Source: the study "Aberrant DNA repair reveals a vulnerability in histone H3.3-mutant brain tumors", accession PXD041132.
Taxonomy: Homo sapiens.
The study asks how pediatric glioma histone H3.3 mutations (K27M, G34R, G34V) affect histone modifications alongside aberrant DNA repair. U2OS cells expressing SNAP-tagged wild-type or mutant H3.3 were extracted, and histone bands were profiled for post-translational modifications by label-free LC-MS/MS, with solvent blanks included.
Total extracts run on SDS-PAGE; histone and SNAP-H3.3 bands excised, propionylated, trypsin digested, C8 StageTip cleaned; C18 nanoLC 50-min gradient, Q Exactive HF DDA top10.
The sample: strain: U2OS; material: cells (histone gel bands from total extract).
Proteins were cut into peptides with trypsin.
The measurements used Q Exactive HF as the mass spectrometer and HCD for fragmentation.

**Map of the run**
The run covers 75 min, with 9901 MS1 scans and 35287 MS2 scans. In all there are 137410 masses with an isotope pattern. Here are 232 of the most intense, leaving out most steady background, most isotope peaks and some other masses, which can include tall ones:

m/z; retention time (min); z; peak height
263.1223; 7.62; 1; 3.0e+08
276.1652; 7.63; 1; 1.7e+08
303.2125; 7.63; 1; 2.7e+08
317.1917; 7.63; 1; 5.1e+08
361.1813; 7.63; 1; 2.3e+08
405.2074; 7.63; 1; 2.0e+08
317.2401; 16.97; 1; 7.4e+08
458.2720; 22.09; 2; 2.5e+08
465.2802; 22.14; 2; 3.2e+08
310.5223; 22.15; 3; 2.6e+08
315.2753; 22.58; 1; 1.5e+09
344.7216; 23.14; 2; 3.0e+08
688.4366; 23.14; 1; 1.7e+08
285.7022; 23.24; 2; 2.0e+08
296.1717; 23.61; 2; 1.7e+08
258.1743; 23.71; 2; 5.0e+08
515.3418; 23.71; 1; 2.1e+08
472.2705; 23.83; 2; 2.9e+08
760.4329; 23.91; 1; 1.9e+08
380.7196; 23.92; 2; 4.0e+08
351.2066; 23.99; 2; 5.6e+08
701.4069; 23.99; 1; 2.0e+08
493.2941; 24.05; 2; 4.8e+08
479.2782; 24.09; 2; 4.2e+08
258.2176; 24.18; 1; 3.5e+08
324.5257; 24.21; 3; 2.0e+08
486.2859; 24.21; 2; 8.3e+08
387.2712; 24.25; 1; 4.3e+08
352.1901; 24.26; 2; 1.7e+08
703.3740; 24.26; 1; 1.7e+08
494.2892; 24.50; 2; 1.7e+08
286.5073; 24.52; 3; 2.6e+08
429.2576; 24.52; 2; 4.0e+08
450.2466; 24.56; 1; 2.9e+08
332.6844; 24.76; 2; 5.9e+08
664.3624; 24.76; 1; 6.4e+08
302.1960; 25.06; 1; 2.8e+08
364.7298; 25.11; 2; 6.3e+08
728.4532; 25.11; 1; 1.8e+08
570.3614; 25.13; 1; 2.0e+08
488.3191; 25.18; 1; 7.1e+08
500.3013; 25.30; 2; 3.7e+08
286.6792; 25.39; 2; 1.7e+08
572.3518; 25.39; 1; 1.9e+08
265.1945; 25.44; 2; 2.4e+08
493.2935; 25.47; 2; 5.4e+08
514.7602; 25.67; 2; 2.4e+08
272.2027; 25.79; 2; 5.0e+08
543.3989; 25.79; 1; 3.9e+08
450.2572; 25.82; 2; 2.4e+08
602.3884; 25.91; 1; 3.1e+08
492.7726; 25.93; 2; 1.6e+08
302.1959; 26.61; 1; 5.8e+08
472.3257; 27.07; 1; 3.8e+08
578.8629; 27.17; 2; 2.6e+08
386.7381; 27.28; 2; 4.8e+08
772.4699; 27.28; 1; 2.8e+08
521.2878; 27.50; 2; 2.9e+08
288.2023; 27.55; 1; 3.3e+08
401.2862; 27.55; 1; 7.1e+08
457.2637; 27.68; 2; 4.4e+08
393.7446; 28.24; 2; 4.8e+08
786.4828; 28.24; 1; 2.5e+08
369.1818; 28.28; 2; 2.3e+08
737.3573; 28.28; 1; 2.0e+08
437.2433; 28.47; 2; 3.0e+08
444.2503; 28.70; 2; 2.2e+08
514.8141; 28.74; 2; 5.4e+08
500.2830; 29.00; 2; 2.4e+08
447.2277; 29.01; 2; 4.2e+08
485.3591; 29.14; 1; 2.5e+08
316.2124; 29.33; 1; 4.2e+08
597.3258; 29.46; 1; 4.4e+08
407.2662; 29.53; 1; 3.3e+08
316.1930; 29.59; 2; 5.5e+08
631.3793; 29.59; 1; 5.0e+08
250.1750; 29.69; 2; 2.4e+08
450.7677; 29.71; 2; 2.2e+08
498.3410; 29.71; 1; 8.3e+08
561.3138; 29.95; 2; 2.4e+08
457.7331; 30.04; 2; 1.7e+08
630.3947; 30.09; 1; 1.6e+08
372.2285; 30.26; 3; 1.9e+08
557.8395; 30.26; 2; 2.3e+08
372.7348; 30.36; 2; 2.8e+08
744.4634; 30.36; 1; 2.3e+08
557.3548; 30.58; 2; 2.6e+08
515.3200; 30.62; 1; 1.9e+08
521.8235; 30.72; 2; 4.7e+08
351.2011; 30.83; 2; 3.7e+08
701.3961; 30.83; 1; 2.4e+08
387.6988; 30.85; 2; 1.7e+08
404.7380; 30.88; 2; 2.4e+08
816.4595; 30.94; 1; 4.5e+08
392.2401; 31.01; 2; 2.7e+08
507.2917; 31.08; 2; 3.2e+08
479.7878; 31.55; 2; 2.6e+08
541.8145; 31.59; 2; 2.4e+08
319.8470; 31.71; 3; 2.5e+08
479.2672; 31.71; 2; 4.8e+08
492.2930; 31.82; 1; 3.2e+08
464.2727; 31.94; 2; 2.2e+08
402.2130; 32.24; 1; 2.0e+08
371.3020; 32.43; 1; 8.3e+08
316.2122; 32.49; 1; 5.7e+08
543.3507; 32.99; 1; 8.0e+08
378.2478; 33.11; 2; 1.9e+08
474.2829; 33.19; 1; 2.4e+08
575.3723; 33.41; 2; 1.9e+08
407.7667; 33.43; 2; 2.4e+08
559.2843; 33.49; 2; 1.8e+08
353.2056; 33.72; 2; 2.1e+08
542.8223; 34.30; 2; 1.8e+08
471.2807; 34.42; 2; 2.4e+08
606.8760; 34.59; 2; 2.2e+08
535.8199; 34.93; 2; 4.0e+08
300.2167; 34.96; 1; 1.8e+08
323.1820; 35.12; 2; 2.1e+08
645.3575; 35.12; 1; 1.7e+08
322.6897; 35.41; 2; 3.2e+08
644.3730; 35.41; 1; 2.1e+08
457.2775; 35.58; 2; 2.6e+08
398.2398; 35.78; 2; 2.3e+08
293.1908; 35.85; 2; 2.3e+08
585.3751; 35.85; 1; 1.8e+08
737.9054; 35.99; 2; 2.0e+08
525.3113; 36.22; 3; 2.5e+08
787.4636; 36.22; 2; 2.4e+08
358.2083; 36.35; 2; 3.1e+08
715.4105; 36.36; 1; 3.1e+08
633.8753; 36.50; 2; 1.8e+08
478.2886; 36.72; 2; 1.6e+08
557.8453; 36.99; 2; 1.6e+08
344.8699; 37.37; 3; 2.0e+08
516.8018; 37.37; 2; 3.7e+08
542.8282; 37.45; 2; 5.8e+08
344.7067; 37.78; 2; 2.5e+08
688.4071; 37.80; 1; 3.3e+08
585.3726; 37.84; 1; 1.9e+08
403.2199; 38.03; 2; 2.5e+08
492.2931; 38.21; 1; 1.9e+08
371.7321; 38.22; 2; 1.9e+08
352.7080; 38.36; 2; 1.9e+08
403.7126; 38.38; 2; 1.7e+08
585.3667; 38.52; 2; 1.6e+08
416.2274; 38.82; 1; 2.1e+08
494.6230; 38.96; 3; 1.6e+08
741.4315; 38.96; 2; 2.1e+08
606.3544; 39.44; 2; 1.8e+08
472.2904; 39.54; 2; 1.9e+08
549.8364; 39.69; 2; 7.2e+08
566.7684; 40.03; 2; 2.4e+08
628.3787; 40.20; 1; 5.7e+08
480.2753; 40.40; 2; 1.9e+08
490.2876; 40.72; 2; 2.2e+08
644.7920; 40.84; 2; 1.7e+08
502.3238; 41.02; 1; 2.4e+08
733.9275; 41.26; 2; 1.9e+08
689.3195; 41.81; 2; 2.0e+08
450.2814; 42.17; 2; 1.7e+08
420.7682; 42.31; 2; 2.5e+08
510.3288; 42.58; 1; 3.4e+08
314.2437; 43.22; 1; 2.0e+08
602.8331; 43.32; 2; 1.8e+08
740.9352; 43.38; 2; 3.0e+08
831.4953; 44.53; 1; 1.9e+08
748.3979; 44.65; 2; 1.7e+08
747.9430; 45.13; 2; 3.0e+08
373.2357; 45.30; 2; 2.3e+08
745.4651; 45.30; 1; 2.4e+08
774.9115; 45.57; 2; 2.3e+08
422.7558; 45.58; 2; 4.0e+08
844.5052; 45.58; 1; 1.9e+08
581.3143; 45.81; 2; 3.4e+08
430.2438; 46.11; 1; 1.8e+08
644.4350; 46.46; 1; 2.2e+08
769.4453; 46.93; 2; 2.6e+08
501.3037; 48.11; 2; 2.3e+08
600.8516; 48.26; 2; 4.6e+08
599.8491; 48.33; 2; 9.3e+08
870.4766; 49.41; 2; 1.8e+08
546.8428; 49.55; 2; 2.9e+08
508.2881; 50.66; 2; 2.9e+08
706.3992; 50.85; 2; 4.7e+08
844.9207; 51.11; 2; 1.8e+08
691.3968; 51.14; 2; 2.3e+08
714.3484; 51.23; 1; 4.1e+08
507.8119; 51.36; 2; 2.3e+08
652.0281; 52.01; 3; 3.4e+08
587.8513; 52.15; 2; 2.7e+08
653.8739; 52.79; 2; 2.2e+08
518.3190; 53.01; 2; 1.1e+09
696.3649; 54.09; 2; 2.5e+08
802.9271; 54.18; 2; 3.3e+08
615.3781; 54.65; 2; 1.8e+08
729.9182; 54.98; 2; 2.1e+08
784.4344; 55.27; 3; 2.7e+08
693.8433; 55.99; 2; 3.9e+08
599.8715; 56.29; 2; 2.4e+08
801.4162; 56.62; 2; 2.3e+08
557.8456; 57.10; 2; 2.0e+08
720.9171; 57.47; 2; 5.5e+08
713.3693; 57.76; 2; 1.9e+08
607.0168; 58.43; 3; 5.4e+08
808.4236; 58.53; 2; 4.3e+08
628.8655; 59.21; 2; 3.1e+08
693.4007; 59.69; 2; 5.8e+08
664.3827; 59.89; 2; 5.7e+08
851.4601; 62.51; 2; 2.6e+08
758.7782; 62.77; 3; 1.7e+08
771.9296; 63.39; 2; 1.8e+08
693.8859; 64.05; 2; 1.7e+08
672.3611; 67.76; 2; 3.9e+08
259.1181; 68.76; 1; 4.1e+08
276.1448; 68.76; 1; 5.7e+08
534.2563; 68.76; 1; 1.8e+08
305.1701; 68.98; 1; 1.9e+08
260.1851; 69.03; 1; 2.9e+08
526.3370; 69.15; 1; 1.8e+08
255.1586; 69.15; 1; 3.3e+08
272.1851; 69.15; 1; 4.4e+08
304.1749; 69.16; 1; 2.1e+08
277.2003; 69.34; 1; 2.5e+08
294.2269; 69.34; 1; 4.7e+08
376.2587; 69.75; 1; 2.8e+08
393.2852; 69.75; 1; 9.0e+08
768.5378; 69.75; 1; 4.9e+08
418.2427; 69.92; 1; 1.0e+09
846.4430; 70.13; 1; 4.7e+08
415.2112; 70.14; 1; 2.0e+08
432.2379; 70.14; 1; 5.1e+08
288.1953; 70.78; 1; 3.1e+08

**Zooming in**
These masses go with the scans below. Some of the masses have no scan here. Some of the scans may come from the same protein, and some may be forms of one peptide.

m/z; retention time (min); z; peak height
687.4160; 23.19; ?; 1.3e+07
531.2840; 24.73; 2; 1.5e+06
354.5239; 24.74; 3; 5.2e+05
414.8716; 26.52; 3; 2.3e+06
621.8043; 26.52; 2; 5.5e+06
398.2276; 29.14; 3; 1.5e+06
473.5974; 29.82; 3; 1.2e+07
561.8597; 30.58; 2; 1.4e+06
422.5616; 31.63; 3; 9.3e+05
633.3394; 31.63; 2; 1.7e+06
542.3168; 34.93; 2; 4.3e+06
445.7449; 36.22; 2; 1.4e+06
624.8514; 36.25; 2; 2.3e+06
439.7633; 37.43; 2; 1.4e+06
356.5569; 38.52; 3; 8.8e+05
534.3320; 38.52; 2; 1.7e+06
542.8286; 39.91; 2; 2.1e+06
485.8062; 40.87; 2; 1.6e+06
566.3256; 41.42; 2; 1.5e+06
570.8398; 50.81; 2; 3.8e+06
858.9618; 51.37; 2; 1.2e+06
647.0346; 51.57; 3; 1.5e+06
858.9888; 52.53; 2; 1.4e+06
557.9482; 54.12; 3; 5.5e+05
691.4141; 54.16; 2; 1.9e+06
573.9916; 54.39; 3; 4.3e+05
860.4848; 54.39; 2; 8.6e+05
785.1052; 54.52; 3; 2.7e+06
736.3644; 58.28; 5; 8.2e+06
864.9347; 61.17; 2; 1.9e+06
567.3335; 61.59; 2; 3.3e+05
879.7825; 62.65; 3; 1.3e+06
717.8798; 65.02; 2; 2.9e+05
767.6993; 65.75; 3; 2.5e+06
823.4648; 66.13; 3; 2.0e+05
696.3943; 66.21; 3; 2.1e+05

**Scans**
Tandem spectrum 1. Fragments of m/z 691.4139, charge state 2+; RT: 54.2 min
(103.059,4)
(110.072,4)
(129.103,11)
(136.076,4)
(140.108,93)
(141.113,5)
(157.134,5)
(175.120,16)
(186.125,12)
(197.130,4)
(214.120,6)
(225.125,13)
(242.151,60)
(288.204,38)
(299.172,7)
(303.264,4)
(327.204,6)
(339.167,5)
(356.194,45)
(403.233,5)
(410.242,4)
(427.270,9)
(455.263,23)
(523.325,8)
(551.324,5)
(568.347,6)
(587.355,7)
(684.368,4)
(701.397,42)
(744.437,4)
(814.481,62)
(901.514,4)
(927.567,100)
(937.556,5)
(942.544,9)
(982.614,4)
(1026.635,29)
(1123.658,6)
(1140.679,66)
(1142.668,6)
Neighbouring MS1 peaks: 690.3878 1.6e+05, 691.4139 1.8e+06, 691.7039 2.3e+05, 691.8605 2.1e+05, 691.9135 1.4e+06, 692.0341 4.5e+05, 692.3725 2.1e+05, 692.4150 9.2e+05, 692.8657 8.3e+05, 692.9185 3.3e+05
ID: GK[Propionyl]NVLINK[Propionyl]DIR (prob. 90%)
Peak labels: 175.120 [y1]; 288.204 [y2]; 403.233 [y3]; 587.355 [y4]; 701.397 [y5]; 814.481 [y6]; 927.567 [y7]; 1026.635 [y8]; 1140.679 [y9]; 242.151 [b2]; 356.194 [b3]; 455.263 [b4]; 568.347 [b5]; 684.368 [y5-NH3]; 1123.658 [y9-NH3]; 225.125 [b2-NH3]; 339.167 [b3-NH3]; 551.324 [b5-NH3]; 427.270 [a4]; 186.125 [internal-NV-CO]; 214.120 [internal-NV]; 299.172 [internal-K[Propionyl]N]; 327.204 [internal-NVL]

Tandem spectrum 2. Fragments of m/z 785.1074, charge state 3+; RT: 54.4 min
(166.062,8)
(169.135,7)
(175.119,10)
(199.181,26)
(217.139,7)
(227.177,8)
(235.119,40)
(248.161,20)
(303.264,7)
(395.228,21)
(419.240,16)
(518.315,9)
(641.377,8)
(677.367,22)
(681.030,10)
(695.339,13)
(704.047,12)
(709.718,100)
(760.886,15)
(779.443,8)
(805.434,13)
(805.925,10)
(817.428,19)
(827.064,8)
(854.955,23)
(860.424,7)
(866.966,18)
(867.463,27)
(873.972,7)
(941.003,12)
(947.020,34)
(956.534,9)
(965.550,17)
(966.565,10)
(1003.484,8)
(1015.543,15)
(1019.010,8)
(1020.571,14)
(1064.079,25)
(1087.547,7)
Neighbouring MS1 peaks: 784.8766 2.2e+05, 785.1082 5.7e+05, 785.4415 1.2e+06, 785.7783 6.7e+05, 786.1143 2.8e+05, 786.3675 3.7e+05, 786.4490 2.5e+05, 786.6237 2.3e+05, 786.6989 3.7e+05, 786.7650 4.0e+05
ID: LLPHK[Propionyl]VFEGNRPTNSIVFTK (prob. 40%); alternatively something unlisted (prob. 60%)
Peak labels: 248.161 [y2]; 395.228 [y3]; 805.434 [y14^2]; 854.955 [y15^2]; 947.020 [y16^2]; 1015.543 [y17^2]; 677.367 [y17^3]; 1064.079 [y18^2]; 709.718 [y18^3]; 227.177 [b2]; 1020.571 [b8]; 873.972 [b15^2]; 199.181 [a2]; 779.443 [precursor-NH3^3]; 419.240 [internal-PHK[Propionyl]]

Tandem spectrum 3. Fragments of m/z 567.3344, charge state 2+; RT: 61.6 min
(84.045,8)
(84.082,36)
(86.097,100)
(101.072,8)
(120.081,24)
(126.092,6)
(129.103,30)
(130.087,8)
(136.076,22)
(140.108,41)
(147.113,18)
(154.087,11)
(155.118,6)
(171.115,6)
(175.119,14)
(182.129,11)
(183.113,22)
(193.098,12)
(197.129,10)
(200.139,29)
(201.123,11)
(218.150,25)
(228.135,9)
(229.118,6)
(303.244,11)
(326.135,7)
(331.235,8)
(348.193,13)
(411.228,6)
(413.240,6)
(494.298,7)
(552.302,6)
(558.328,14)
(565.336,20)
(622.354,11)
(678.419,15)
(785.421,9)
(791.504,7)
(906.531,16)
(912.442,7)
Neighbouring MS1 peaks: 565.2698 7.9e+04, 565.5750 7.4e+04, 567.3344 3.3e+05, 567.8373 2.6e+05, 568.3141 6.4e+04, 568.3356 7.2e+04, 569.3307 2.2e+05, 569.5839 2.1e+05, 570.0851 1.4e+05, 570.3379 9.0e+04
ID: QVDLLAYIAK (prob. 99%)
Peak labels: 147.113 [y1]; 218.150 [y2]; 331.235 [y3]; 494.298 [y4]; 565.336 [y5]; 678.419 [y6]; 791.504 [y7]; 906.531 [y8]; 228.135 [b2]; 129.103 [y1-H2O]; 130.087 [y1-NH3]; 201.123 [y2-NH3]; 326.135 [b3-NH3]; 552.302 [b5-NH3]; 622.354 [b6-H2O]; 785.421 [b7-H2O]; 101.072 [a1]; 200.139 [a2]; 558.328 [precursor-H2O^2]; 229.118 [internal-DL]; 348.193 [internal-LAY]; 413.240 [internal-DLLA]; 84.045 [imm Q-NH3]; 84.082 [imm K-NH3]; 86.097 [imm L/I]; 136.076 [imm Y]

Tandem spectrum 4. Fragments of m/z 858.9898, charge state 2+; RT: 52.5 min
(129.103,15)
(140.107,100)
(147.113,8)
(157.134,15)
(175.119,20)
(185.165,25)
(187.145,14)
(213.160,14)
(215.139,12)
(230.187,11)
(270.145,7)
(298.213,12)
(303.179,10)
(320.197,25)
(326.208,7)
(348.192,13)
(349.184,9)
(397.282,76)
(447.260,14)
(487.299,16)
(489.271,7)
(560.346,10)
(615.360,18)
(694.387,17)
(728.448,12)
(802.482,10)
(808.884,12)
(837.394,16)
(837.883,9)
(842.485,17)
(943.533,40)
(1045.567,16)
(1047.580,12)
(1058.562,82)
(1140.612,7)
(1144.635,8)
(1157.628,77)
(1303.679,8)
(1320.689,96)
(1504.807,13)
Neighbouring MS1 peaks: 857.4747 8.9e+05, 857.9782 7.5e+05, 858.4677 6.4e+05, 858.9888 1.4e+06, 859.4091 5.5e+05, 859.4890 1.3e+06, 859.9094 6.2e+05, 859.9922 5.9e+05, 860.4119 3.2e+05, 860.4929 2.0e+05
ID: VLK[Propionyl]YVDTNLQK[Propionyl]QR (prob. 90%)
Peak labels: 175.119 [y1]; 303.179 [y2]; 487.299 [y3]; 615.360 [y4]; 728.448 [y5]; 842.485 [y6]; 943.533 [y7]; 1058.562 [y8]; 1157.628 [y9]; 1320.689 [y10]; 1504.807 [y11]; 213.160 [b2]; 397.282 [b3]; 560.346 [b4]; 1140.612 [y9-NH3]; 185.165 [a2]; 298.213 [internal-LK[Propionyl]]; 320.197 [internal-K[Propionyl]Y-CO]; 348.192 [internal-K[Propionyl]Y]; 447.260 [internal-K[Propionyl]YV]

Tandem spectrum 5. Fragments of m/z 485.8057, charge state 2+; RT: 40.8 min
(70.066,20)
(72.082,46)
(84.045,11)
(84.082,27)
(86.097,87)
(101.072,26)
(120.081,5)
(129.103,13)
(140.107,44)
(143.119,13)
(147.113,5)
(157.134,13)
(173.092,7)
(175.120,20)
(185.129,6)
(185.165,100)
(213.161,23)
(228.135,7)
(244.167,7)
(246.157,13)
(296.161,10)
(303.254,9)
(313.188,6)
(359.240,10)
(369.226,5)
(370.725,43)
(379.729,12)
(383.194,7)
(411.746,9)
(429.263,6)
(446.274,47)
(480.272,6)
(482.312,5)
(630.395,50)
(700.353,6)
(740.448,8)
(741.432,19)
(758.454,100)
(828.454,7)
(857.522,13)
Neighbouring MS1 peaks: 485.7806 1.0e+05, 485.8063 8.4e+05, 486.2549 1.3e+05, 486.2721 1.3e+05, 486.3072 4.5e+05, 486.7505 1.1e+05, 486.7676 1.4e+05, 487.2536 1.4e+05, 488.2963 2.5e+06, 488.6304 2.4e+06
ID: LVQK[Propionyl]SLAR (prob. 90%)
Peak labels: 175.120 [y1]; 246.157 [y2]; 359.240 [y3]; 446.274 [y4]; 630.395 [y5]; 758.454 [y6]; 379.729 [y6^2]; 857.522 [y7]; 429.263 [y7^2]; 213.161 [b2]; 740.448 [y6-H2O]; 741.432 [y6-NH3]; 370.725 [y6-H2O^2]; 185.165 [a2]; 157.134 [internal-LA-CO]; 185.129 [internal-LA]; 228.135 [internal-VQ]; 313.188 [internal-QK[Propionyl]]; 72.082 [imm V]; 84.045 [imm Q-NH3]; 86.097 [imm L/I]; 101.072 [imm Q]

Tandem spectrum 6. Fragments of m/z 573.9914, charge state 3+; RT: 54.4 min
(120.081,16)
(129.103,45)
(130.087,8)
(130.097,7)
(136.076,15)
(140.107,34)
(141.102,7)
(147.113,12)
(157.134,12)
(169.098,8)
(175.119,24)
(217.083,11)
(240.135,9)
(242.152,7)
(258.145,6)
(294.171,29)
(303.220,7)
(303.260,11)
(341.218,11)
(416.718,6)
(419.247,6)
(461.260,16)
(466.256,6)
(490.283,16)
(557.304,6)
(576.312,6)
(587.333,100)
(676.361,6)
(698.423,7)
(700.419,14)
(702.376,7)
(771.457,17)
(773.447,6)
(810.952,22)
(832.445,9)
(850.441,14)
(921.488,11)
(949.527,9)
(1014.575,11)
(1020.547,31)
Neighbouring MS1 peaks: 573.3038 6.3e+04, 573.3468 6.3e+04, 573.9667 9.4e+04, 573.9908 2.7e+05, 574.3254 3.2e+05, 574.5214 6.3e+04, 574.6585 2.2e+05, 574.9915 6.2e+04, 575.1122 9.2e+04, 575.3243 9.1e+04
ID: VGK[Propionyl]VEHGSVALPAIMR (prob. 90%)
Peak labels: 175.119 [y1]; 419.247 [y3]; 490.283 [y4]; 587.333 [y5]; 294.171 [y5^2]; 700.419 [y6]; 771.457 [y7]; 1014.575 [y10]; 576.312 [y11^2]; 810.952 [y15^2]; 341.218 [b3]; 850.441 [b8]; 949.527 [b9]; 1020.547 [b10]; 832.445 [b8-H2O]; 416.718 [b8-H2O^2]; 466.256 [b9-H2O^2]; 129.103 [a2]; 141.102 [internal-PA-CO]; 169.098 [internal-PA]; 240.135 [internal-SVA-H2O]; 242.152 [internal-GK[Propionyl]]; 258.145 [internal-SVA]

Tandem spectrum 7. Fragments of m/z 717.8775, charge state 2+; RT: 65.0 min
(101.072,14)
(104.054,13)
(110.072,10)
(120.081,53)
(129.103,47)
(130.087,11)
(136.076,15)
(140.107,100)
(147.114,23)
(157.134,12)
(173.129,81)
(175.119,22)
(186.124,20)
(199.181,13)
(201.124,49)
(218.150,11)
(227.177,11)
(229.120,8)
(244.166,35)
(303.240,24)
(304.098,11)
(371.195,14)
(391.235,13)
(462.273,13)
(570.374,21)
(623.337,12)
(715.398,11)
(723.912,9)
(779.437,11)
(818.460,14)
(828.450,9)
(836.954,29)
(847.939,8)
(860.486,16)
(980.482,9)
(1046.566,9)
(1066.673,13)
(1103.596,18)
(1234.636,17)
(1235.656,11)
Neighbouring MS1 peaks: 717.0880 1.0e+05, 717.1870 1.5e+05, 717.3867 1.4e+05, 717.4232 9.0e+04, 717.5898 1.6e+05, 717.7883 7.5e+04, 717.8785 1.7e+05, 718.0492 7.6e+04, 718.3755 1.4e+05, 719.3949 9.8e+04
ID: TVMGDLGWIAFPK (prob. 99%)
Peak labels: 147.114 [y1]; 244.166 [y2]; 391.235 [y3]; 462.273 [y4]; 818.460 [y7]; 1046.566 [y9]; 1103.596 [y10]; 1234.636 [y11]; 201.124 [b2]; 129.103 [y1-H2O]; 130.087 [y1-NH3]; 173.129 [a2]; 229.120 [internal-DL]; 304.098 [internal-MGD]; 104.054 [imm M]; 120.081 [imm F]

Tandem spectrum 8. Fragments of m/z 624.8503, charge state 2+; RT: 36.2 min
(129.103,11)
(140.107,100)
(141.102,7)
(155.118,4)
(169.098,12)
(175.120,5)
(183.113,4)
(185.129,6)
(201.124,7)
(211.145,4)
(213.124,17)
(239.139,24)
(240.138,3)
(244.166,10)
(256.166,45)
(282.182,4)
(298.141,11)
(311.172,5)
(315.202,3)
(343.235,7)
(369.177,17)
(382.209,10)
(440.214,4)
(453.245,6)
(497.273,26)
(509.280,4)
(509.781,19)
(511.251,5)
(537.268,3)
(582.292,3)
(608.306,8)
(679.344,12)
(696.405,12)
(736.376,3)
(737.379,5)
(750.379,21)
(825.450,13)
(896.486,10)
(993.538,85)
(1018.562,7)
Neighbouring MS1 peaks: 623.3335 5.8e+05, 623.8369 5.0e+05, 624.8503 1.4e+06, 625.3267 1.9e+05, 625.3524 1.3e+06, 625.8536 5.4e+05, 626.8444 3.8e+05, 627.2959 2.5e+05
ID: AK[Propionyl]PAEAPAAAAPK (prob. 90%)
Peak labels: 244.166 [y2]; 315.202 [y3]; 696.405 [y8]; 825.450 [y9]; 896.486 [y10]; 993.538 [y11]; 497.273 [y11^2]; 256.166 [b2]; 129.103 [y1-H2O]; 239.139 [b2-NH3]; 141.102 [internal-PA-CO]; 169.098 [internal-PA]; 282.182 [internal-K[Propionyl]P]; 298.141 [internal-PAE]; 311.172 [internal-APAA]; 369.177 [internal-PAEA]; 382.209 [internal-PAAAA]; 537.268 [internal-PAEAPA]

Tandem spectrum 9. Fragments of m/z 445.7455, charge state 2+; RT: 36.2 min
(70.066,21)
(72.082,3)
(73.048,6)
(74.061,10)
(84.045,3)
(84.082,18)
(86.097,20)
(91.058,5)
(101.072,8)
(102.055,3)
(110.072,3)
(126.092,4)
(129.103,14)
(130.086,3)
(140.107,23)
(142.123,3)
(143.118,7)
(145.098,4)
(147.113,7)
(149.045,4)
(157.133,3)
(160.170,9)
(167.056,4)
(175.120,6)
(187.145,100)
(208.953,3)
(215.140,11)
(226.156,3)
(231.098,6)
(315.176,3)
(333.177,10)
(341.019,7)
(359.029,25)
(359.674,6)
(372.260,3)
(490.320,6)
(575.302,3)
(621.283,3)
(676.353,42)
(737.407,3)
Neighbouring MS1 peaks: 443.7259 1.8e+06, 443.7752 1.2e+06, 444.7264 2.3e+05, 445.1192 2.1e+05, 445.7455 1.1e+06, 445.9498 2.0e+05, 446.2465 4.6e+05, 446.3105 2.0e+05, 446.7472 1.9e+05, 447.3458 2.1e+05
ID: TITELGEK (prob. 60%); alternatively something unlisted (prob. 40%)
Peak labels: 147.113 [y1]; 333.177 [y3]; 575.302 [y5]; 676.353 [y6]; 215.140 [b2]; 129.103 [y1-H2O]; 130.086 [y1-NH3]; 74.061 [a1]; 187.145 [a2]; 231.098 [internal-TE]; 84.045 [imm E-H2O]; 84.082 [imm K-NH3]; 86.097 [imm L/I]; 102.055 [imm E]

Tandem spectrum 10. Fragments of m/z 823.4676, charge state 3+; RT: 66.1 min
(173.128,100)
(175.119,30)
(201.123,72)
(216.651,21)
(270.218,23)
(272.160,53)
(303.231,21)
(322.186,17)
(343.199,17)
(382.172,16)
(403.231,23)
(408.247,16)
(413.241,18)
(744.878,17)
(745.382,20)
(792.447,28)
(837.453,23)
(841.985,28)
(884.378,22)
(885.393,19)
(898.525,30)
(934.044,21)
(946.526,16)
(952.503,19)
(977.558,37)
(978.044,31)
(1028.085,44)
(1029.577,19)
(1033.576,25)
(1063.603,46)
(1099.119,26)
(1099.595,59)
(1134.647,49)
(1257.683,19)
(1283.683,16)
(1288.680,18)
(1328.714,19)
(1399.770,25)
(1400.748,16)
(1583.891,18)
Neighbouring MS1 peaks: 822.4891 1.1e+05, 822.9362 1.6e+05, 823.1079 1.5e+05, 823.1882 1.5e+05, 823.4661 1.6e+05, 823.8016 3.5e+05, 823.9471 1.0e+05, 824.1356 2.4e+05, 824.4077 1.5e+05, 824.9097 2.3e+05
ID: SIAAATSALVK[Propionyl]AASAAQRELVAQGK (prob. 90%)
Peak labels: 403.231 [y4]; 1257.683 [y12]; 1328.714 [y13]; 1399.770 [y14]; 1583.891 [y15]; 792.447 [y15^2]; 841.985 [y16^2]; 898.525 [y17^2]; 934.044 [y18^2]; 977.558 [y19^2]; 1028.085 [y20^2]; 1063.603 [y21^2]; 1099.119 [y22^2]; 1134.647 [y23^2]; 201.123 [b2]; 272.160 [b3]; 343.199 [b4]; 1033.576 [b21^2]; 173.128 [a2]; 413.241 [internal-ELVA]

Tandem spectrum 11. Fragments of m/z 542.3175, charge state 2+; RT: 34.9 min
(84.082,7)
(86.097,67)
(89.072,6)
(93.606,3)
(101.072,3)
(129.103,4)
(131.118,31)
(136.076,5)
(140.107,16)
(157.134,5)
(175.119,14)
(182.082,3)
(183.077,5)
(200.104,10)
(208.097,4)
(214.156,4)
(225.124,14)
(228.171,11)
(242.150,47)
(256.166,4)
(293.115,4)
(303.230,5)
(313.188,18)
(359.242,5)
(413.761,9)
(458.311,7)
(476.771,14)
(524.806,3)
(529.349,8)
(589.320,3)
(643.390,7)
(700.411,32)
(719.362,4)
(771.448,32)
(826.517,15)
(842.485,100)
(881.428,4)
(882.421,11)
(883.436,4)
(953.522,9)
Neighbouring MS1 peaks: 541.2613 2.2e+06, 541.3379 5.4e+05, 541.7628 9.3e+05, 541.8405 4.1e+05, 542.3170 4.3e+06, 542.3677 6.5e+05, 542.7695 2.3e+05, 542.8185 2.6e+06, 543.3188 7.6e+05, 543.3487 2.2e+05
ID: LQAAGNAVK[Propionyl]R (prob. 90%)
Peak labels: 175.119 [y1]; 359.242 [y2]; 458.311 [y3]; 529.349 [y4]; 643.390 [y5]; 700.411 [y6]; 771.448 [y7]; 842.485 [y8]; 242.150 [b2]; 313.188 [b3]; 953.522 [y9-NH3]; 225.124 [b2-NH3]; 214.156 [a2]; 200.104 [internal-QA]; 86.097 [imm L/I]; 101.072 [imm Q]

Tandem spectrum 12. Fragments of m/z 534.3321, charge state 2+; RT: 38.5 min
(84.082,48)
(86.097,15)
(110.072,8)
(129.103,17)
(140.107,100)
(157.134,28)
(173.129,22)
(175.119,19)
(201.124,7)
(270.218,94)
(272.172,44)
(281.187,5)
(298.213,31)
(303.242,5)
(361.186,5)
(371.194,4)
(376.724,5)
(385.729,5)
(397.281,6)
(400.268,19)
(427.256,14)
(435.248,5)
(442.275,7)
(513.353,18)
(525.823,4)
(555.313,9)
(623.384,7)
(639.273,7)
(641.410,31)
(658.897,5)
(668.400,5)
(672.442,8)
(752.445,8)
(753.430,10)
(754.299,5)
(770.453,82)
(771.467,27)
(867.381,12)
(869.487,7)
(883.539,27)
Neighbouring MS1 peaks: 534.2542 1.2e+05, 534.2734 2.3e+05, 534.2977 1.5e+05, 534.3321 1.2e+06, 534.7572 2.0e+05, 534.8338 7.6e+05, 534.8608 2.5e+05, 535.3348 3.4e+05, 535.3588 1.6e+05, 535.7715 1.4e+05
ID: K[Propionyl]LEQLKPR (prob. 85%); alternatively [Propionyl]-KLEQLKPR (prob. 5%)
Peak labels (top candidate): 175.119 [y1]; 272.172 [y2]; 400.268 [y3]; 513.353 [y4]; 641.410 [y5]; 770.453 [y6]; 385.729 [y6^2]; 883.539 [y7]; 442.275 [y7^2]; 298.213 [b2]; 427.256 [b3]; 555.313 [b4]; 668.400 [b5]; 752.445 [y6-H2O]; 753.430 [y6-NH3]; 376.724 [y6-H2O^2]; 281.187 [b2-NH3]; 157.134 [a1]; 270.218 [a2]; 525.823 [precursor-NH3^2]; 371.194 [internal-LEQ]; 84.082 [imm K-NH3]; 86.097 [imm L/I]

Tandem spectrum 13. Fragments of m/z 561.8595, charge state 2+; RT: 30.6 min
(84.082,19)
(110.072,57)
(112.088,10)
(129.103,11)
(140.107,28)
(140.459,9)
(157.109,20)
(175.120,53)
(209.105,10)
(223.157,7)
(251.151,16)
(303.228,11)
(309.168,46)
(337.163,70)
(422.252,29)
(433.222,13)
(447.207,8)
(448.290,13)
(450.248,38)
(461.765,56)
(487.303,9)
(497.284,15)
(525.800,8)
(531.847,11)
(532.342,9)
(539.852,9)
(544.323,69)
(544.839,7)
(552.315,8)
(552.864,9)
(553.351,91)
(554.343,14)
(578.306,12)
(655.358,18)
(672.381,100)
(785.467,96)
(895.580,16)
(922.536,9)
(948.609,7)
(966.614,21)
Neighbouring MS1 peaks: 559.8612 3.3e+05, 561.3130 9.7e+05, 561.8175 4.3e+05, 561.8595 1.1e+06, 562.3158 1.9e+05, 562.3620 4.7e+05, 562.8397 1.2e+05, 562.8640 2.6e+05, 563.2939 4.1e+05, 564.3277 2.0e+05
ID: RAPK[Propionyl]KPLTR (prob. 30%); alternatively RAPKK[Propionyl]PLTR (prob. 10%); alternatively something unlisted (prob. 60%)
Peak labels (top candidate): 175.120 [y1]; 895.580 [y7]; 448.290 [y7^2]; 966.614 [y8]; 948.609 [b8]; 157.109 [y1-H2O]; 552.864 [precursor-H2O^2]; 553.351 [precursor-NH3^2]; 84.082 [imm K-NH3]; 112.088 [imm R-NH3]

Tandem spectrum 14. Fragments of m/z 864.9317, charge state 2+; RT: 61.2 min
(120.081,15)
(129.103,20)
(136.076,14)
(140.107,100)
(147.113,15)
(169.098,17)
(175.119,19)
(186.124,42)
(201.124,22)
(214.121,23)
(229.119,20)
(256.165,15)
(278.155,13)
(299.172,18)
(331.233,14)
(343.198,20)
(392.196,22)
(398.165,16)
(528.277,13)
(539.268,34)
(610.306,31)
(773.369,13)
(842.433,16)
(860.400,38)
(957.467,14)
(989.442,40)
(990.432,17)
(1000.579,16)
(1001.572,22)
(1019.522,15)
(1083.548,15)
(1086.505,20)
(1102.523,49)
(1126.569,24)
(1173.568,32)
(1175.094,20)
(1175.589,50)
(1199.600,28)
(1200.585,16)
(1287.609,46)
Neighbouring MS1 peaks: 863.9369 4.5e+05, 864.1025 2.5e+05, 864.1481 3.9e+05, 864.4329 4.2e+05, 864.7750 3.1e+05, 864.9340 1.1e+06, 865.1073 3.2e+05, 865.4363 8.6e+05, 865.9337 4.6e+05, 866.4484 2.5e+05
ID: NVDSILEDYANYK[Propionyl]K at M+1 (prob. 90%)
Peak labels: 147.113 [y1]; 331.233 [y2]; 842.433 [y6]; 957.467 [y7]; 1086.505 [y8]; 1199.600 [y9]; 214.121 [b2]; 129.103 [y1-H2O]; 398.165 [b4-H2O]; 1102.523 [b10-H2O]; 186.124 [a2]; 136.076 [imm Y]

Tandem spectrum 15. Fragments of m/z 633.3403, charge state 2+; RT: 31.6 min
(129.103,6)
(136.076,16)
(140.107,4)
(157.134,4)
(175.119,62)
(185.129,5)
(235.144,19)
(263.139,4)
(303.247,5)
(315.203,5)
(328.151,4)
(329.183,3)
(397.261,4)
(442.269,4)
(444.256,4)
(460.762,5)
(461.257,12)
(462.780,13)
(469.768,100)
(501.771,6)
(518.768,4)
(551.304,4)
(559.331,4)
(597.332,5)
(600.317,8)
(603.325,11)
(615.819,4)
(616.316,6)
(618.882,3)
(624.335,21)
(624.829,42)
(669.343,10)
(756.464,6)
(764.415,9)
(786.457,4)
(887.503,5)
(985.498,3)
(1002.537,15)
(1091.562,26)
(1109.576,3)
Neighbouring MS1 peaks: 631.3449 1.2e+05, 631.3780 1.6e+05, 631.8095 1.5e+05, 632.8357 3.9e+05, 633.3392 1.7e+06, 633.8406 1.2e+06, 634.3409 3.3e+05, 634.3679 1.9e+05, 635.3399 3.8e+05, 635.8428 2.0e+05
ID: YVDTNLQKQR at M+1 (prob. 99%)
Peak labels: 175.119 [y1]; 559.331 [y4]; 786.457 [y6]; 887.503 [y7]; 444.256 [y7^2]; 1002.537 [y8]; 501.771 [y8^2]; 551.304 [y9^2]; 263.139 [b2]; 985.498 [y8-NH3]; 235.144 [a2]; 329.183 [internal-TNL]; 136.076 [imm Y]

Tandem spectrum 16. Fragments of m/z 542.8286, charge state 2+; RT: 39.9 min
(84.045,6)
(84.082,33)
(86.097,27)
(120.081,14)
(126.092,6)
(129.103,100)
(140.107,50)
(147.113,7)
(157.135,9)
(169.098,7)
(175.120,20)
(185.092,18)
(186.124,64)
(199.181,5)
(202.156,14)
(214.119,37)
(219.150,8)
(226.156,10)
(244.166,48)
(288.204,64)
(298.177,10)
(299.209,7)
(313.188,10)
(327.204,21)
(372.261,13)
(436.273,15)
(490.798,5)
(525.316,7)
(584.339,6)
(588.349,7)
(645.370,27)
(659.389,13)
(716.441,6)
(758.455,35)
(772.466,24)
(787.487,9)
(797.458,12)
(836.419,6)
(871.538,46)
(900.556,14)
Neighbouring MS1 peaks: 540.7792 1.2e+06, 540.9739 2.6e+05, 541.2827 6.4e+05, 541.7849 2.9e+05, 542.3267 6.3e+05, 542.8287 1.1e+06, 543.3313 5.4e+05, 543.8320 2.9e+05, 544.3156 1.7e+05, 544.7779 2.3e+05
ID: NVLINKDIR (prob. 99%)
Peak labels: 175.120 [y1]; 288.204 [y2]; 645.370 [y5]; 758.455 [y6]; 871.538 [y7]; 436.273 [y7^2]; 214.119 [b2]; 327.204 [b3]; 797.458 [b7]; 186.124 [a2]; 299.209 [a3]; 84.082 [imm K-NH3]; 86.097 [imm L/I]

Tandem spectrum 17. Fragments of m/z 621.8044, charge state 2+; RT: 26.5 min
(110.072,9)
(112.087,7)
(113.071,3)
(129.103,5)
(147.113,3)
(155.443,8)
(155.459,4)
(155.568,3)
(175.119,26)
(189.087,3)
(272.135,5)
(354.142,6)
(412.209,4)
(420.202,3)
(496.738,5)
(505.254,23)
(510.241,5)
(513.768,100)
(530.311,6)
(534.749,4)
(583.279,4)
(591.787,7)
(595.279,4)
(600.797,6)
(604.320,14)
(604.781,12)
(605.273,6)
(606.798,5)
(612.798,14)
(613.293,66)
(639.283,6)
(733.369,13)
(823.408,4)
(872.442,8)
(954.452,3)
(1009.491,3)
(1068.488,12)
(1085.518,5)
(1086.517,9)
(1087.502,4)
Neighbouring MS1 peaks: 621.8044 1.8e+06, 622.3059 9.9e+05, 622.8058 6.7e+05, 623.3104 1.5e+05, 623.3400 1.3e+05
ID: SEHREK[Propionyl]MNR (prob. 90%)
Peak labels: 175.119 [y1]; 420.202 [y3]; 604.320 [y4]; 733.369 [y5]; 513.768 [y7^2]; 354.142 [b3]; 510.241 [b4]; 639.283 [b5]; 823.408 [b6]; 412.209 [b6^2]; 954.452 [b7]; 1068.488 [b8]; 534.749 [b8^2]; 272.135 [y2-NH3]; 872.442 [y6-NH3]; 1009.491 [y7-NH3]; 505.254 [y7-NH3^2]; 189.087 [a2]; 612.798 [precursor-H2O^2]; 613.293 [precursor-NH3^2]; 110.072 [imm H]; 112.087 [imm R-NH3]

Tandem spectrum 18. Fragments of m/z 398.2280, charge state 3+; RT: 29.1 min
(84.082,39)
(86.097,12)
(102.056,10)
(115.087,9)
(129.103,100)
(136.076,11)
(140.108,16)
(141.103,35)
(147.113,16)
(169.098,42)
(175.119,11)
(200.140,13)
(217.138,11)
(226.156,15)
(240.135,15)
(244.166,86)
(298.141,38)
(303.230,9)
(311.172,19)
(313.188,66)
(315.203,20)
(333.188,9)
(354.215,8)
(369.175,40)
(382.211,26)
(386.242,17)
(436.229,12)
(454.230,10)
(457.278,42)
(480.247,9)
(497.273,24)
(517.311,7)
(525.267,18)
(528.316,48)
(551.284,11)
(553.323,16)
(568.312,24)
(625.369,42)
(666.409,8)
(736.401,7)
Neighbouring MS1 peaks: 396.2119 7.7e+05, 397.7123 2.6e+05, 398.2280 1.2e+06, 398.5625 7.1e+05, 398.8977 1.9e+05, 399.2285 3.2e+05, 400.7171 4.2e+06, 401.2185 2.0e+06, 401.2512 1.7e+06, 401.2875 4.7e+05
Compared with scan 8, the neutral mass is about 56.02 Da lighter. The peaks in common include scan 8's y2 and y3. Moved by the same mass: scan 8's b2 to 200.140.
ID: AKPAEAPAAAAPK (prob. 99%)
Peak labels: 147.113 [y1]; 244.166 [y2]; 315.203 [y3]; 386.242 [y4]; 457.278 [y5]; 528.316 [y6]; 625.369 [y7]; 313.188 [y7^2]; 200.140 [b2]; 497.273 [b5]; 568.312 [b6]; 333.188 [b7^2]; 736.401 [b8]; 129.103 [y1-H2O]; 226.156 [y2-H2O]; 480.247 [b5-NH3]; 240.135 [b5-H2O^2]; 551.284 [b6-NH3]; 141.103 [internal-PA-CO]; 169.098 [internal-PA]; 298.141 [internal-PAE]; 311.172 [internal-APAA]; 369.175 [internal-PAEA]; 382.211 [internal-PAAAA]; 84.082 [imm K-NH3]; 102.056 [imm E]

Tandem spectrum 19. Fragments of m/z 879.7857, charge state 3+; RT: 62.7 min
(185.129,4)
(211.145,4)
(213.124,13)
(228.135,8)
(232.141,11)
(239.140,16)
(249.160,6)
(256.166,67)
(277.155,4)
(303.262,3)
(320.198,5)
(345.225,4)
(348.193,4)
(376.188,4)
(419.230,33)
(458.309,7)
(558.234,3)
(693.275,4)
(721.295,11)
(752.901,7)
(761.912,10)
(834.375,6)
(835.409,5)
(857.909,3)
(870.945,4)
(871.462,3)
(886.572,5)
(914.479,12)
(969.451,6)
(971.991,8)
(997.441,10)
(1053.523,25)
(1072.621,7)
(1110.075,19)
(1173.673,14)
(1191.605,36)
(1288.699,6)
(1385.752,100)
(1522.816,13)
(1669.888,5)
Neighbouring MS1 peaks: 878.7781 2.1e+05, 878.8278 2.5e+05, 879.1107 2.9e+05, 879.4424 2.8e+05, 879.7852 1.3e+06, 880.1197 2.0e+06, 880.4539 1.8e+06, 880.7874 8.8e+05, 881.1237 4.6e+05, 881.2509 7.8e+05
ID: AK[Propionyl]YIYDSAFHPDTGEK[Propionyl]MILIGR (prob. 90%)
Peak labels: 232.141 [y2]; 345.225 [y3]; 458.309 [y4]; 1072.621 [y9]; 1173.673 [y10]; 1288.699 [y11]; 1385.752 [y12]; 1522.816 [y13]; 761.912 [y13^2]; 1669.888 [y14]; 914.479 [y16^2]; 971.991 [y17^2]; 1053.523 [y18^2]; 1110.075 [y19^2]; 1191.605 [y20^2]; 256.166 [b2]; 419.230 [b3]; 348.193 [b5^2]; 752.901 [y13-H2O^2]; 239.140 [b2-NH3]; 249.160 [internal-YI-CO]; 277.155 [internal-YI]

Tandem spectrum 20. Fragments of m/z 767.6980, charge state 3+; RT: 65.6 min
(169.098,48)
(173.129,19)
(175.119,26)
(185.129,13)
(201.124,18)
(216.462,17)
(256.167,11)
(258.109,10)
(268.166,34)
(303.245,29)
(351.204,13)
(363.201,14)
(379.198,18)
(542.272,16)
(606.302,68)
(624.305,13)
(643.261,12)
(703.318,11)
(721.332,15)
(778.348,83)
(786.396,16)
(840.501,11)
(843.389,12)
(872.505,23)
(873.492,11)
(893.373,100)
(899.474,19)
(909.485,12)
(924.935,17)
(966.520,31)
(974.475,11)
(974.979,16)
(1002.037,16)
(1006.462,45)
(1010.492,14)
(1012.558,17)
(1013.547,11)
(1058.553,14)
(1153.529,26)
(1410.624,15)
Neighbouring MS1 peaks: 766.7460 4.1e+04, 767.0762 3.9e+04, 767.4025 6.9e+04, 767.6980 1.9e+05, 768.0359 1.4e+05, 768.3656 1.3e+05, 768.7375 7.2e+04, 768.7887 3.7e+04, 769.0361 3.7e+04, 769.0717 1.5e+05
ID: EPAVYFK[Propionyl]EQFLDGDGWTSR (prob. 90%)
Peak labels: 175.119 [y1]; 363.201 [y3]; 606.302 [y5]; 721.332 [y6]; 778.348 [y7]; 893.373 [y8]; 1006.462 [y9]; 1153.529 [y10]; 1410.624 [y12]; 703.318 [y6-H2O]; 379.198 [b4-H2O]; 169.098 [internal-PA]; 258.109 [internal-EQ]; 268.166 [internal-PAV]; 624.305 [internal-YFK[Propionyl]E]

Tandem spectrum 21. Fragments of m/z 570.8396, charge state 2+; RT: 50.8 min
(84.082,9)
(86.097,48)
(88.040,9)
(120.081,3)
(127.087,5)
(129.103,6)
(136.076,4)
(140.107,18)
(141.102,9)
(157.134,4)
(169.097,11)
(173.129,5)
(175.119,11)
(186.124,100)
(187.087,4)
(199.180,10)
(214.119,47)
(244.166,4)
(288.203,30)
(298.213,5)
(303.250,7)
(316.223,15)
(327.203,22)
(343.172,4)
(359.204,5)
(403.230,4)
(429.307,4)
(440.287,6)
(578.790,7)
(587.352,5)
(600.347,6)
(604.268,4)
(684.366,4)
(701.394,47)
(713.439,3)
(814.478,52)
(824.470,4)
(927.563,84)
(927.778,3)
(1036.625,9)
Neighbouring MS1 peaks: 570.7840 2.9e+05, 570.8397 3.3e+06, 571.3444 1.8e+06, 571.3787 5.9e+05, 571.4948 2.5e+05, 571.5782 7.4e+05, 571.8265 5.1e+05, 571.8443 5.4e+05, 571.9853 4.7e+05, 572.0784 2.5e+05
Relative to scan 16, this peptide measures about 56.02 Da heavier. Recurring here: that scan's b2, b3, y1 and y2. Moved by the same mass: scan 16's y5 to 701.394, y6 to 814.478, y7 to 927.563.
ID: NVLINK[Propionyl]DIR (prob. 90%)
Peak labels: 175.119 [y1]; 288.203 [y2]; 403.230 [y3]; 587.352 [y4]; 701.394 [y5]; 814.478 [y6]; 927.563 [y7]; 214.119 [b2]; 327.203 [b3]; 440.287 [b4]; 684.366 [y5-NH3]; 186.124 [a2]; 86.097 [imm L/I]; 88.040 [imm D]

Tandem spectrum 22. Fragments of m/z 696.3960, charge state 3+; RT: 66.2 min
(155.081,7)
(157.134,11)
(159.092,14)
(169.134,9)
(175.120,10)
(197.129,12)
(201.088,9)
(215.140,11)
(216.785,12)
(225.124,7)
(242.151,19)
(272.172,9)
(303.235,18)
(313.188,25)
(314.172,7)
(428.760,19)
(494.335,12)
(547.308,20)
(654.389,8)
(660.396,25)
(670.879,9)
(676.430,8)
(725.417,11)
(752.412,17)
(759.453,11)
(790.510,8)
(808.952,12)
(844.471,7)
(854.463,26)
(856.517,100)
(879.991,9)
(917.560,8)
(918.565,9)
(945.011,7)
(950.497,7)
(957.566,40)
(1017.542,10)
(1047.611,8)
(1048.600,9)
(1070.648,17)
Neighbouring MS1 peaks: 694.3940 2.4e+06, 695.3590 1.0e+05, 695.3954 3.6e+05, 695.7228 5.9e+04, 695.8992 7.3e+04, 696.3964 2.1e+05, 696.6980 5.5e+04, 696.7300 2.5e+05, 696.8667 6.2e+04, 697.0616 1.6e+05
ID: GK[Propionyl]ALEVAEYLTPVLK[Propionyl]ESK (prob. 70%); alternatively GK[Propionyl]ALEVAEYLTPVLKESK[Propionyl] (prob. 15%)
Peak labels (top candidate): 547.308 [y4]; 660.396 [y5]; 759.453 [y6]; 856.517 [y7]; 428.760 [y7^2]; 957.566 [y8]; 1070.648 [y9]; 242.151 [b2]; 313.188 [b3]; 654.389 [b6]; 725.417 [b7]; 854.463 [b8]; 1017.542 [b9]; 225.124 [b2-NH3]; 169.134 [internal-PV-CO]; 197.129 [internal-PV]; 201.088 [internal-AE]; 215.140 [internal-LT]; 314.172 [internal-K[Propionyl]E]; 494.335 [internal-PVLK[Propionyl]]

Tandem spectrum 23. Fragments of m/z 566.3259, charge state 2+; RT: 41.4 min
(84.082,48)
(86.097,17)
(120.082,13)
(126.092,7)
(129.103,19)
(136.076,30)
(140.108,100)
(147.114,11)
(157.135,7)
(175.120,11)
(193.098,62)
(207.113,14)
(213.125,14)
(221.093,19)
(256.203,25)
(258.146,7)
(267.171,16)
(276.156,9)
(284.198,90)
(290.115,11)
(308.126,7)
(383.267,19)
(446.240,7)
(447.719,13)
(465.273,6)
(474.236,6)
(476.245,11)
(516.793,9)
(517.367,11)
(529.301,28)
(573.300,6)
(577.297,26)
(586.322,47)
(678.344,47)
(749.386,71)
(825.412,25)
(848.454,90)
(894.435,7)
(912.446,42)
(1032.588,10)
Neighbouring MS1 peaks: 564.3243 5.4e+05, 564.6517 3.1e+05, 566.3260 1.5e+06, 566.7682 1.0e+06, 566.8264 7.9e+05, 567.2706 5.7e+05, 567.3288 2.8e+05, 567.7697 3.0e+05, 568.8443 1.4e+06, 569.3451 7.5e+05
ID: VK[Propionyl]VYGPGVEK (prob. 90%)
Peak labels: 147.114 [y1]; 276.156 [y2]; 529.301 [y5]; 586.322 [y6]; 749.386 [y7]; 848.454 [y8]; 516.793 [y9^2]; 284.198 [b2]; 383.267 [b3]; 129.103 [y1-H2O]; 258.146 [y2-H2O]; 267.171 [b2-NH3]; 256.203 [a2]; 193.098 [internal-YG-CO]; 221.093 [internal-YG]; 84.082 [imm K-NH3]; 136.076 [imm Y]

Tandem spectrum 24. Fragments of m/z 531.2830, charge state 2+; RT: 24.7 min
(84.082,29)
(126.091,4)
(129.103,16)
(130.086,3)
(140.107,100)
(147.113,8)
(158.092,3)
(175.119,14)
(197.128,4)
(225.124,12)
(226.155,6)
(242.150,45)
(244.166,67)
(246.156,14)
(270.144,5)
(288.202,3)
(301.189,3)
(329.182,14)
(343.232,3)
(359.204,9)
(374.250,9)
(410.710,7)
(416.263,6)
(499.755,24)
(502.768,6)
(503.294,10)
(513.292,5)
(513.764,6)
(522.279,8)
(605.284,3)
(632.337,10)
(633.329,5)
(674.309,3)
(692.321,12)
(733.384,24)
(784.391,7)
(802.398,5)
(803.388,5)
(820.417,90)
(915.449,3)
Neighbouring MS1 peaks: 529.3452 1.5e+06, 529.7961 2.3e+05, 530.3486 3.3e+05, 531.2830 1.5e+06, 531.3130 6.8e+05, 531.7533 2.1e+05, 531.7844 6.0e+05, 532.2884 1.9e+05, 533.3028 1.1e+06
ID: GK[Propionyl]STEEARK (prob. 90%)
Peak labels: 147.113 [y1]; 374.250 [y3]; 503.294 [y4]; 632.337 [y5]; 733.384 [y6]; 820.417 [y7]; 410.710 [y7^2]; 502.768 [y8^2]; 242.150 [b2]; 329.182 [b3]; 915.449 [b8]; 129.103 [y1-H2O]; 130.086 [y1-NH3]; 802.398 [y7-H2O]; 803.388 [y7-NH3]; 225.124 [b2-NH3]; 301.189 [a3]; 522.279 [precursor-H2O^2]; 84.082 [imm K-NH3]

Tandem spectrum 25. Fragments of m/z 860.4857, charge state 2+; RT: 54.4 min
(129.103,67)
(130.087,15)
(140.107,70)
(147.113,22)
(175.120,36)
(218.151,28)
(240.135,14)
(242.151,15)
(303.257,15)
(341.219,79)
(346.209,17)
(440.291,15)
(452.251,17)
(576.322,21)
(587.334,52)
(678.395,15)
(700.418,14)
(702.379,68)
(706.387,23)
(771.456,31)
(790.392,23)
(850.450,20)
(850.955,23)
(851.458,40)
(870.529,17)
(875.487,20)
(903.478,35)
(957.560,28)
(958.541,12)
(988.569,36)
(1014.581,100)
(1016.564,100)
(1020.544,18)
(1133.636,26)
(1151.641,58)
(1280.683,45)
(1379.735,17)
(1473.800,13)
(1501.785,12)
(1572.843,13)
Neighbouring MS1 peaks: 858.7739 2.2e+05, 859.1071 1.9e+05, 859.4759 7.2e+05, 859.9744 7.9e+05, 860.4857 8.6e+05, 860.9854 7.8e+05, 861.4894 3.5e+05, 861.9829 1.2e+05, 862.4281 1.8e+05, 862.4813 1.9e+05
Same neutral mass as scan 6, in a different charge state and at about the same time. Shared peaks include scan 6's b8, b10, y1, y5, y6, y7, y10 and y11^2.
ID: VGK[Propionyl]VEHGSVALPAIMR (prob. 90%)
Peak labels: 175.120 [y1]; 587.334 [y5]; 700.418 [y6]; 771.456 [y7]; 870.529 [y8]; 957.560 [y9]; 1014.581 [y10]; 1151.641 [y11]; 576.322 [y11^2]; 1280.683 [y12]; 1379.735 [y13]; 341.219 [b3]; 440.291 [b4]; 706.387 [b6]; 850.450 [b8]; 1020.544 [b10]; 1133.636 [b11]; 129.103 [a2]; 678.395 [a6]; 242.151 [internal-GK[Propionyl]]

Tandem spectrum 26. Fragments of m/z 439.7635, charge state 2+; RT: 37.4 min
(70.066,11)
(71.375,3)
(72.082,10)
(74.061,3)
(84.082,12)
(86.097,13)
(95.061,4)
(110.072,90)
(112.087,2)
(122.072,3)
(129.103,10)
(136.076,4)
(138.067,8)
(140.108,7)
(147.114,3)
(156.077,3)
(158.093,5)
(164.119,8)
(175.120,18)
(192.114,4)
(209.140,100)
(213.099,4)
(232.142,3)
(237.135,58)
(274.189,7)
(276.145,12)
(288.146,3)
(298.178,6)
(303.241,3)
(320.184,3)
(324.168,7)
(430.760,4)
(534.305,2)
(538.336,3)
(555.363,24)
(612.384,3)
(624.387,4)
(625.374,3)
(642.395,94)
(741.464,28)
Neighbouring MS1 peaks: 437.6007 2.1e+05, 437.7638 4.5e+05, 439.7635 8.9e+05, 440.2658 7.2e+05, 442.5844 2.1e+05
ID: HVSPLIGR (prob. 99%)
Peak labels: 175.120 [y1]; 232.142 [y2]; 555.363 [y5]; 642.395 [y6]; 741.464 [y7]; 237.135 [b2]; 324.168 [b3]; 534.305 [b5]; 158.093 [y1-NH3]; 538.336 [y5-NH3]; 624.387 [y6-H2O]; 625.374 [y6-NH3]; 209.140 [a2]; 430.760 [precursor-H2O^2]; 298.178 [internal-SPL]; 70.066 [imm P]; 72.082 [imm V]; 86.097 [imm L/I]; 110.072 [imm H]; 112.087 [imm R-NH3]

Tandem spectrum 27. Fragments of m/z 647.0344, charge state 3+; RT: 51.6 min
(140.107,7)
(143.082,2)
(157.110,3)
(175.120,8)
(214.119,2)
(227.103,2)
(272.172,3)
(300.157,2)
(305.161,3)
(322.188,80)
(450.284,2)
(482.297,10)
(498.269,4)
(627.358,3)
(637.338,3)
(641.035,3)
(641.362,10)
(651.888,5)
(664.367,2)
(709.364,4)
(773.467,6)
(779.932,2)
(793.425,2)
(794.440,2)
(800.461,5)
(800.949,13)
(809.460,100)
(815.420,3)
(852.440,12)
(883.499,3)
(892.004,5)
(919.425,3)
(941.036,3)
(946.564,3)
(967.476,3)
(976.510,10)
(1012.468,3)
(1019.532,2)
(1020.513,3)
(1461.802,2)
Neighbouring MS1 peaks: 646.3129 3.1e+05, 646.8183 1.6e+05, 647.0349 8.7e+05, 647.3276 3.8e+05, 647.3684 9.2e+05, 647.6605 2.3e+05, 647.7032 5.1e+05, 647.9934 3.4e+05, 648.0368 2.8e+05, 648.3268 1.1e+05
ID: RPIK[Propionyl]GAAGRPLELSDFR (prob. 40%); alternatively something unlisted (prob. 60%)
Peak labels: 175.120 [y1]; 322.188 [y2]; 637.338 [y5]; 976.510 [y8]; 892.004 [y16^2]; 482.297 [b9^2]; 651.888 [b12^2]; 809.460 [b15^2]; 157.110 [y1-H2O]; 305.161 [y2-NH3]; 946.564 [b9-NH3]; 800.461 [b15-H2O^2]; 800.949 [b15-NH3^2]; 641.035 [precursor-H2O^3]; 641.362 [precursor-NH3^3]; 143.082 [internal-AA]

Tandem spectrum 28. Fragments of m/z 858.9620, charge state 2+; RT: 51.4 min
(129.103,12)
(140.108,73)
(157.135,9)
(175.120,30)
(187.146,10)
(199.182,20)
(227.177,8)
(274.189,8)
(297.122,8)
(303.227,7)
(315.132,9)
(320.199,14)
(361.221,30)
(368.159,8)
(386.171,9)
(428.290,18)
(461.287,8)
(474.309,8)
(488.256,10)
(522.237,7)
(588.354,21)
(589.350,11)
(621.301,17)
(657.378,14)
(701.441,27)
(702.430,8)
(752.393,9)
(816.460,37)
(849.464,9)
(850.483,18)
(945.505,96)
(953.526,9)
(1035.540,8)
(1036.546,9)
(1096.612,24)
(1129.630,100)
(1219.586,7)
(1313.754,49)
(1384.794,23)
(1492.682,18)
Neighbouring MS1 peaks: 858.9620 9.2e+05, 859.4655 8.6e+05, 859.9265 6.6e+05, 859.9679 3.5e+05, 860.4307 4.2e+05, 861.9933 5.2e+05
ID: GSSTAK[Propionyl]K[Propionyl]EDINLSVR (prob. 90%)
Peak labels: 175.120 [y1]; 274.189 [y2]; 361.221 [y3]; 474.309 [y4]; 588.354 [y5]; 701.441 [y6]; 816.460 [y7]; 945.505 [y8]; 1129.630 [y9]; 1313.754 [y10]; 657.378 [y10^2]; 1384.794 [y11]; 315.132 [b4-H2O]; 386.171 [b5-H2O]

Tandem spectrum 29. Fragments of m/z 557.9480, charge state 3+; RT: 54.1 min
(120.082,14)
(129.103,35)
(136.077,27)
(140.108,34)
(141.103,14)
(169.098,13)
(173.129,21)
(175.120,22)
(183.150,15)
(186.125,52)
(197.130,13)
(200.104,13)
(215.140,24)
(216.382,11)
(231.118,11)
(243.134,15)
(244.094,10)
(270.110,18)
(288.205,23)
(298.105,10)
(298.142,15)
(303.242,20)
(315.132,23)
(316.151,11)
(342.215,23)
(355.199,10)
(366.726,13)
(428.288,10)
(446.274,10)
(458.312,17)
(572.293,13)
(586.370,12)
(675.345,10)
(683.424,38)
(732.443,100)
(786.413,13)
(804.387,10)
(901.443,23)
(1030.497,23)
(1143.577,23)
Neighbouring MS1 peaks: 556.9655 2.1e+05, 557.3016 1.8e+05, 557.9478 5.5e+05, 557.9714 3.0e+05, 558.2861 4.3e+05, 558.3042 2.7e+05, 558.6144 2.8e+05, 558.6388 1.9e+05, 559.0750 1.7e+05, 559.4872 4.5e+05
ID: NVDSILEDYANYKK (prob. 90%)
Peak labels: 786.413 [y6]; 901.443 [y7]; 1030.497 [y8]; 1143.577 [y9]; 572.293 [y9^2]; 129.103 [y1-H2O]; 186.125 [a2]; 298.142 [internal-DSI-H2O]; 316.151 [internal-DSI]; 136.077 [imm Y]

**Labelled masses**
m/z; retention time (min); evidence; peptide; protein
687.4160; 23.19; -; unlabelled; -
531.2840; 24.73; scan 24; GK[Propionyl]STEEARK; GPI
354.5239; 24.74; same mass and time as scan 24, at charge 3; GK[Propionyl]STEEARK; GPI
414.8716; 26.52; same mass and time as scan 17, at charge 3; SEHREK[Propionyl]MNR; DLST
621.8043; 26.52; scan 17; SEHREK[Propionyl]MNR; DLST
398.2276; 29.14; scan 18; AKPAEAPAAAAPK; DLST
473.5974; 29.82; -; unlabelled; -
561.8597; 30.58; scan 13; RAPK[Propionyl]KPLTR (only a guess); TMPO, if the peptide is right
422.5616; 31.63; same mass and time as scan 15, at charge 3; YVDTNLQKQR at M+1; MORF4L1
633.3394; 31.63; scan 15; YVDTNLQKQR at M+1; MORF4L1
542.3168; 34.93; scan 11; LQAAGNAVK[Propionyl]R; TLN1 (or a close relative)
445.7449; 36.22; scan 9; TITELGEK (uncertain); DLST, if the peptide is right
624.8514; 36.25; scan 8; AK[Propionyl]PAEAPAAAAPK; DLST
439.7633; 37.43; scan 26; HVSPLIGR; SFXN1
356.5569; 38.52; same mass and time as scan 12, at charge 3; K[Propionyl]LEQLKPR (site uncertain); TLN1 (or a close relative)
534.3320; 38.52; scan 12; K[Propionyl]LEQLKPR (site uncertain); TLN1 (or a close relative)
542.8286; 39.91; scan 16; NVLINKDIR; CALR
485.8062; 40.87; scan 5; LVQK[Propionyl]SLAR; HMGCS1
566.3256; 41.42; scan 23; VK[Propionyl]VYGPGVEK; FLNC
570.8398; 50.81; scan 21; NVLINK[Propionyl]DIR; CALR
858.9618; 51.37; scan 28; GSSTAK[Propionyl]K[Propionyl]EDINLSVR; TRIP13
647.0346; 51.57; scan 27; RPIK[Propionyl]GAAGRPLELSDFR (only a guess); TMPO, if the peptide is right
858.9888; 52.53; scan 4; VLK[Propionyl]YVDTNLQK[Propionyl]QR; MORF4L1
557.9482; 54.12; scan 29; NVDSILEDYANYKK; MORF4L1
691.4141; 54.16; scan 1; GK[Propionyl]NVLINK[Propionyl]DIR; CALR
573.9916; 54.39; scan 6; VGK[Propionyl]VEHGSVALPAIMR; TLN1
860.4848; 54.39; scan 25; VGK[Propionyl]VEHGSVALPAIMR; TLN1
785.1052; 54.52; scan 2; LLPHK[Propionyl]VFEGNRPTNSIVFTK (only a guess); GPI, if the peptide is right
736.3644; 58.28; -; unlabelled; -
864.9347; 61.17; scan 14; NVDSILEDYANYK[Propionyl]K at M+1; MORF4L1
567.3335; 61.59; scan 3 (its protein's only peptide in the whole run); QVDLLAYIAK; UEVLD (rests on one peptide)
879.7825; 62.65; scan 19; AK[Propionyl]YIYDSAFHPDTGEK[Propionyl]MILIGR; SFXN1
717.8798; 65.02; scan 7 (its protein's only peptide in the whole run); TVMGDLGWIAFPK; EPHA5 (rests on one peptide)
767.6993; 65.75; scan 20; EPAVYFK[Propionyl]EQFLDGDGWTSR; CALR
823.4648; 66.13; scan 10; SIAAATSALVK[Propionyl]AASAAQRELVAQGK; TLN1
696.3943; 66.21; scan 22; GK[Propionyl]ALEVAEYLTPVLK[Propionyl]ESK (site uncertain); ATG3

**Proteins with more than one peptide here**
- Scans 1, 16, 20 and 21: 3 peptides of Calreticulin (CALR, P27797). These scans cover residues 18-36 and 152-162 of its 417 residues.
- Scans 4, 14, 15 and 29: 3 peptides of Mortality factor 4-like protein 1 (MORF4L1, Q9UBU8). These scans cover residues 101-113 and 228-241 of its 362 residues.
- Scans 6, 10, 11, 12 and 25: 4 peptides of Talin-1 (TLN1, Q9Y490). These scans cover residues 439-454, 2322-2329, 2351-2375 and 2456-2465 of its 2541 residues. 2 of the peptides could also come from a close relative.
- Scans 8, 17 and 18: 2 peptides of Dihydrolipoyllysine-residue succinyltransferase component of 2-oxoglutarate dehydrogenase complex, mitochondrial (DLST, P36957). These scans cover residues 153-165 and 221-229 of its 453 residues. Scan 9 may belong here too.
- Scans 19 and 26: 2 peptides of Sideroflexin-1 (SFXN1, Q9H9B4). These scans cover residues 71-92 and 171-178 of its 322 residues.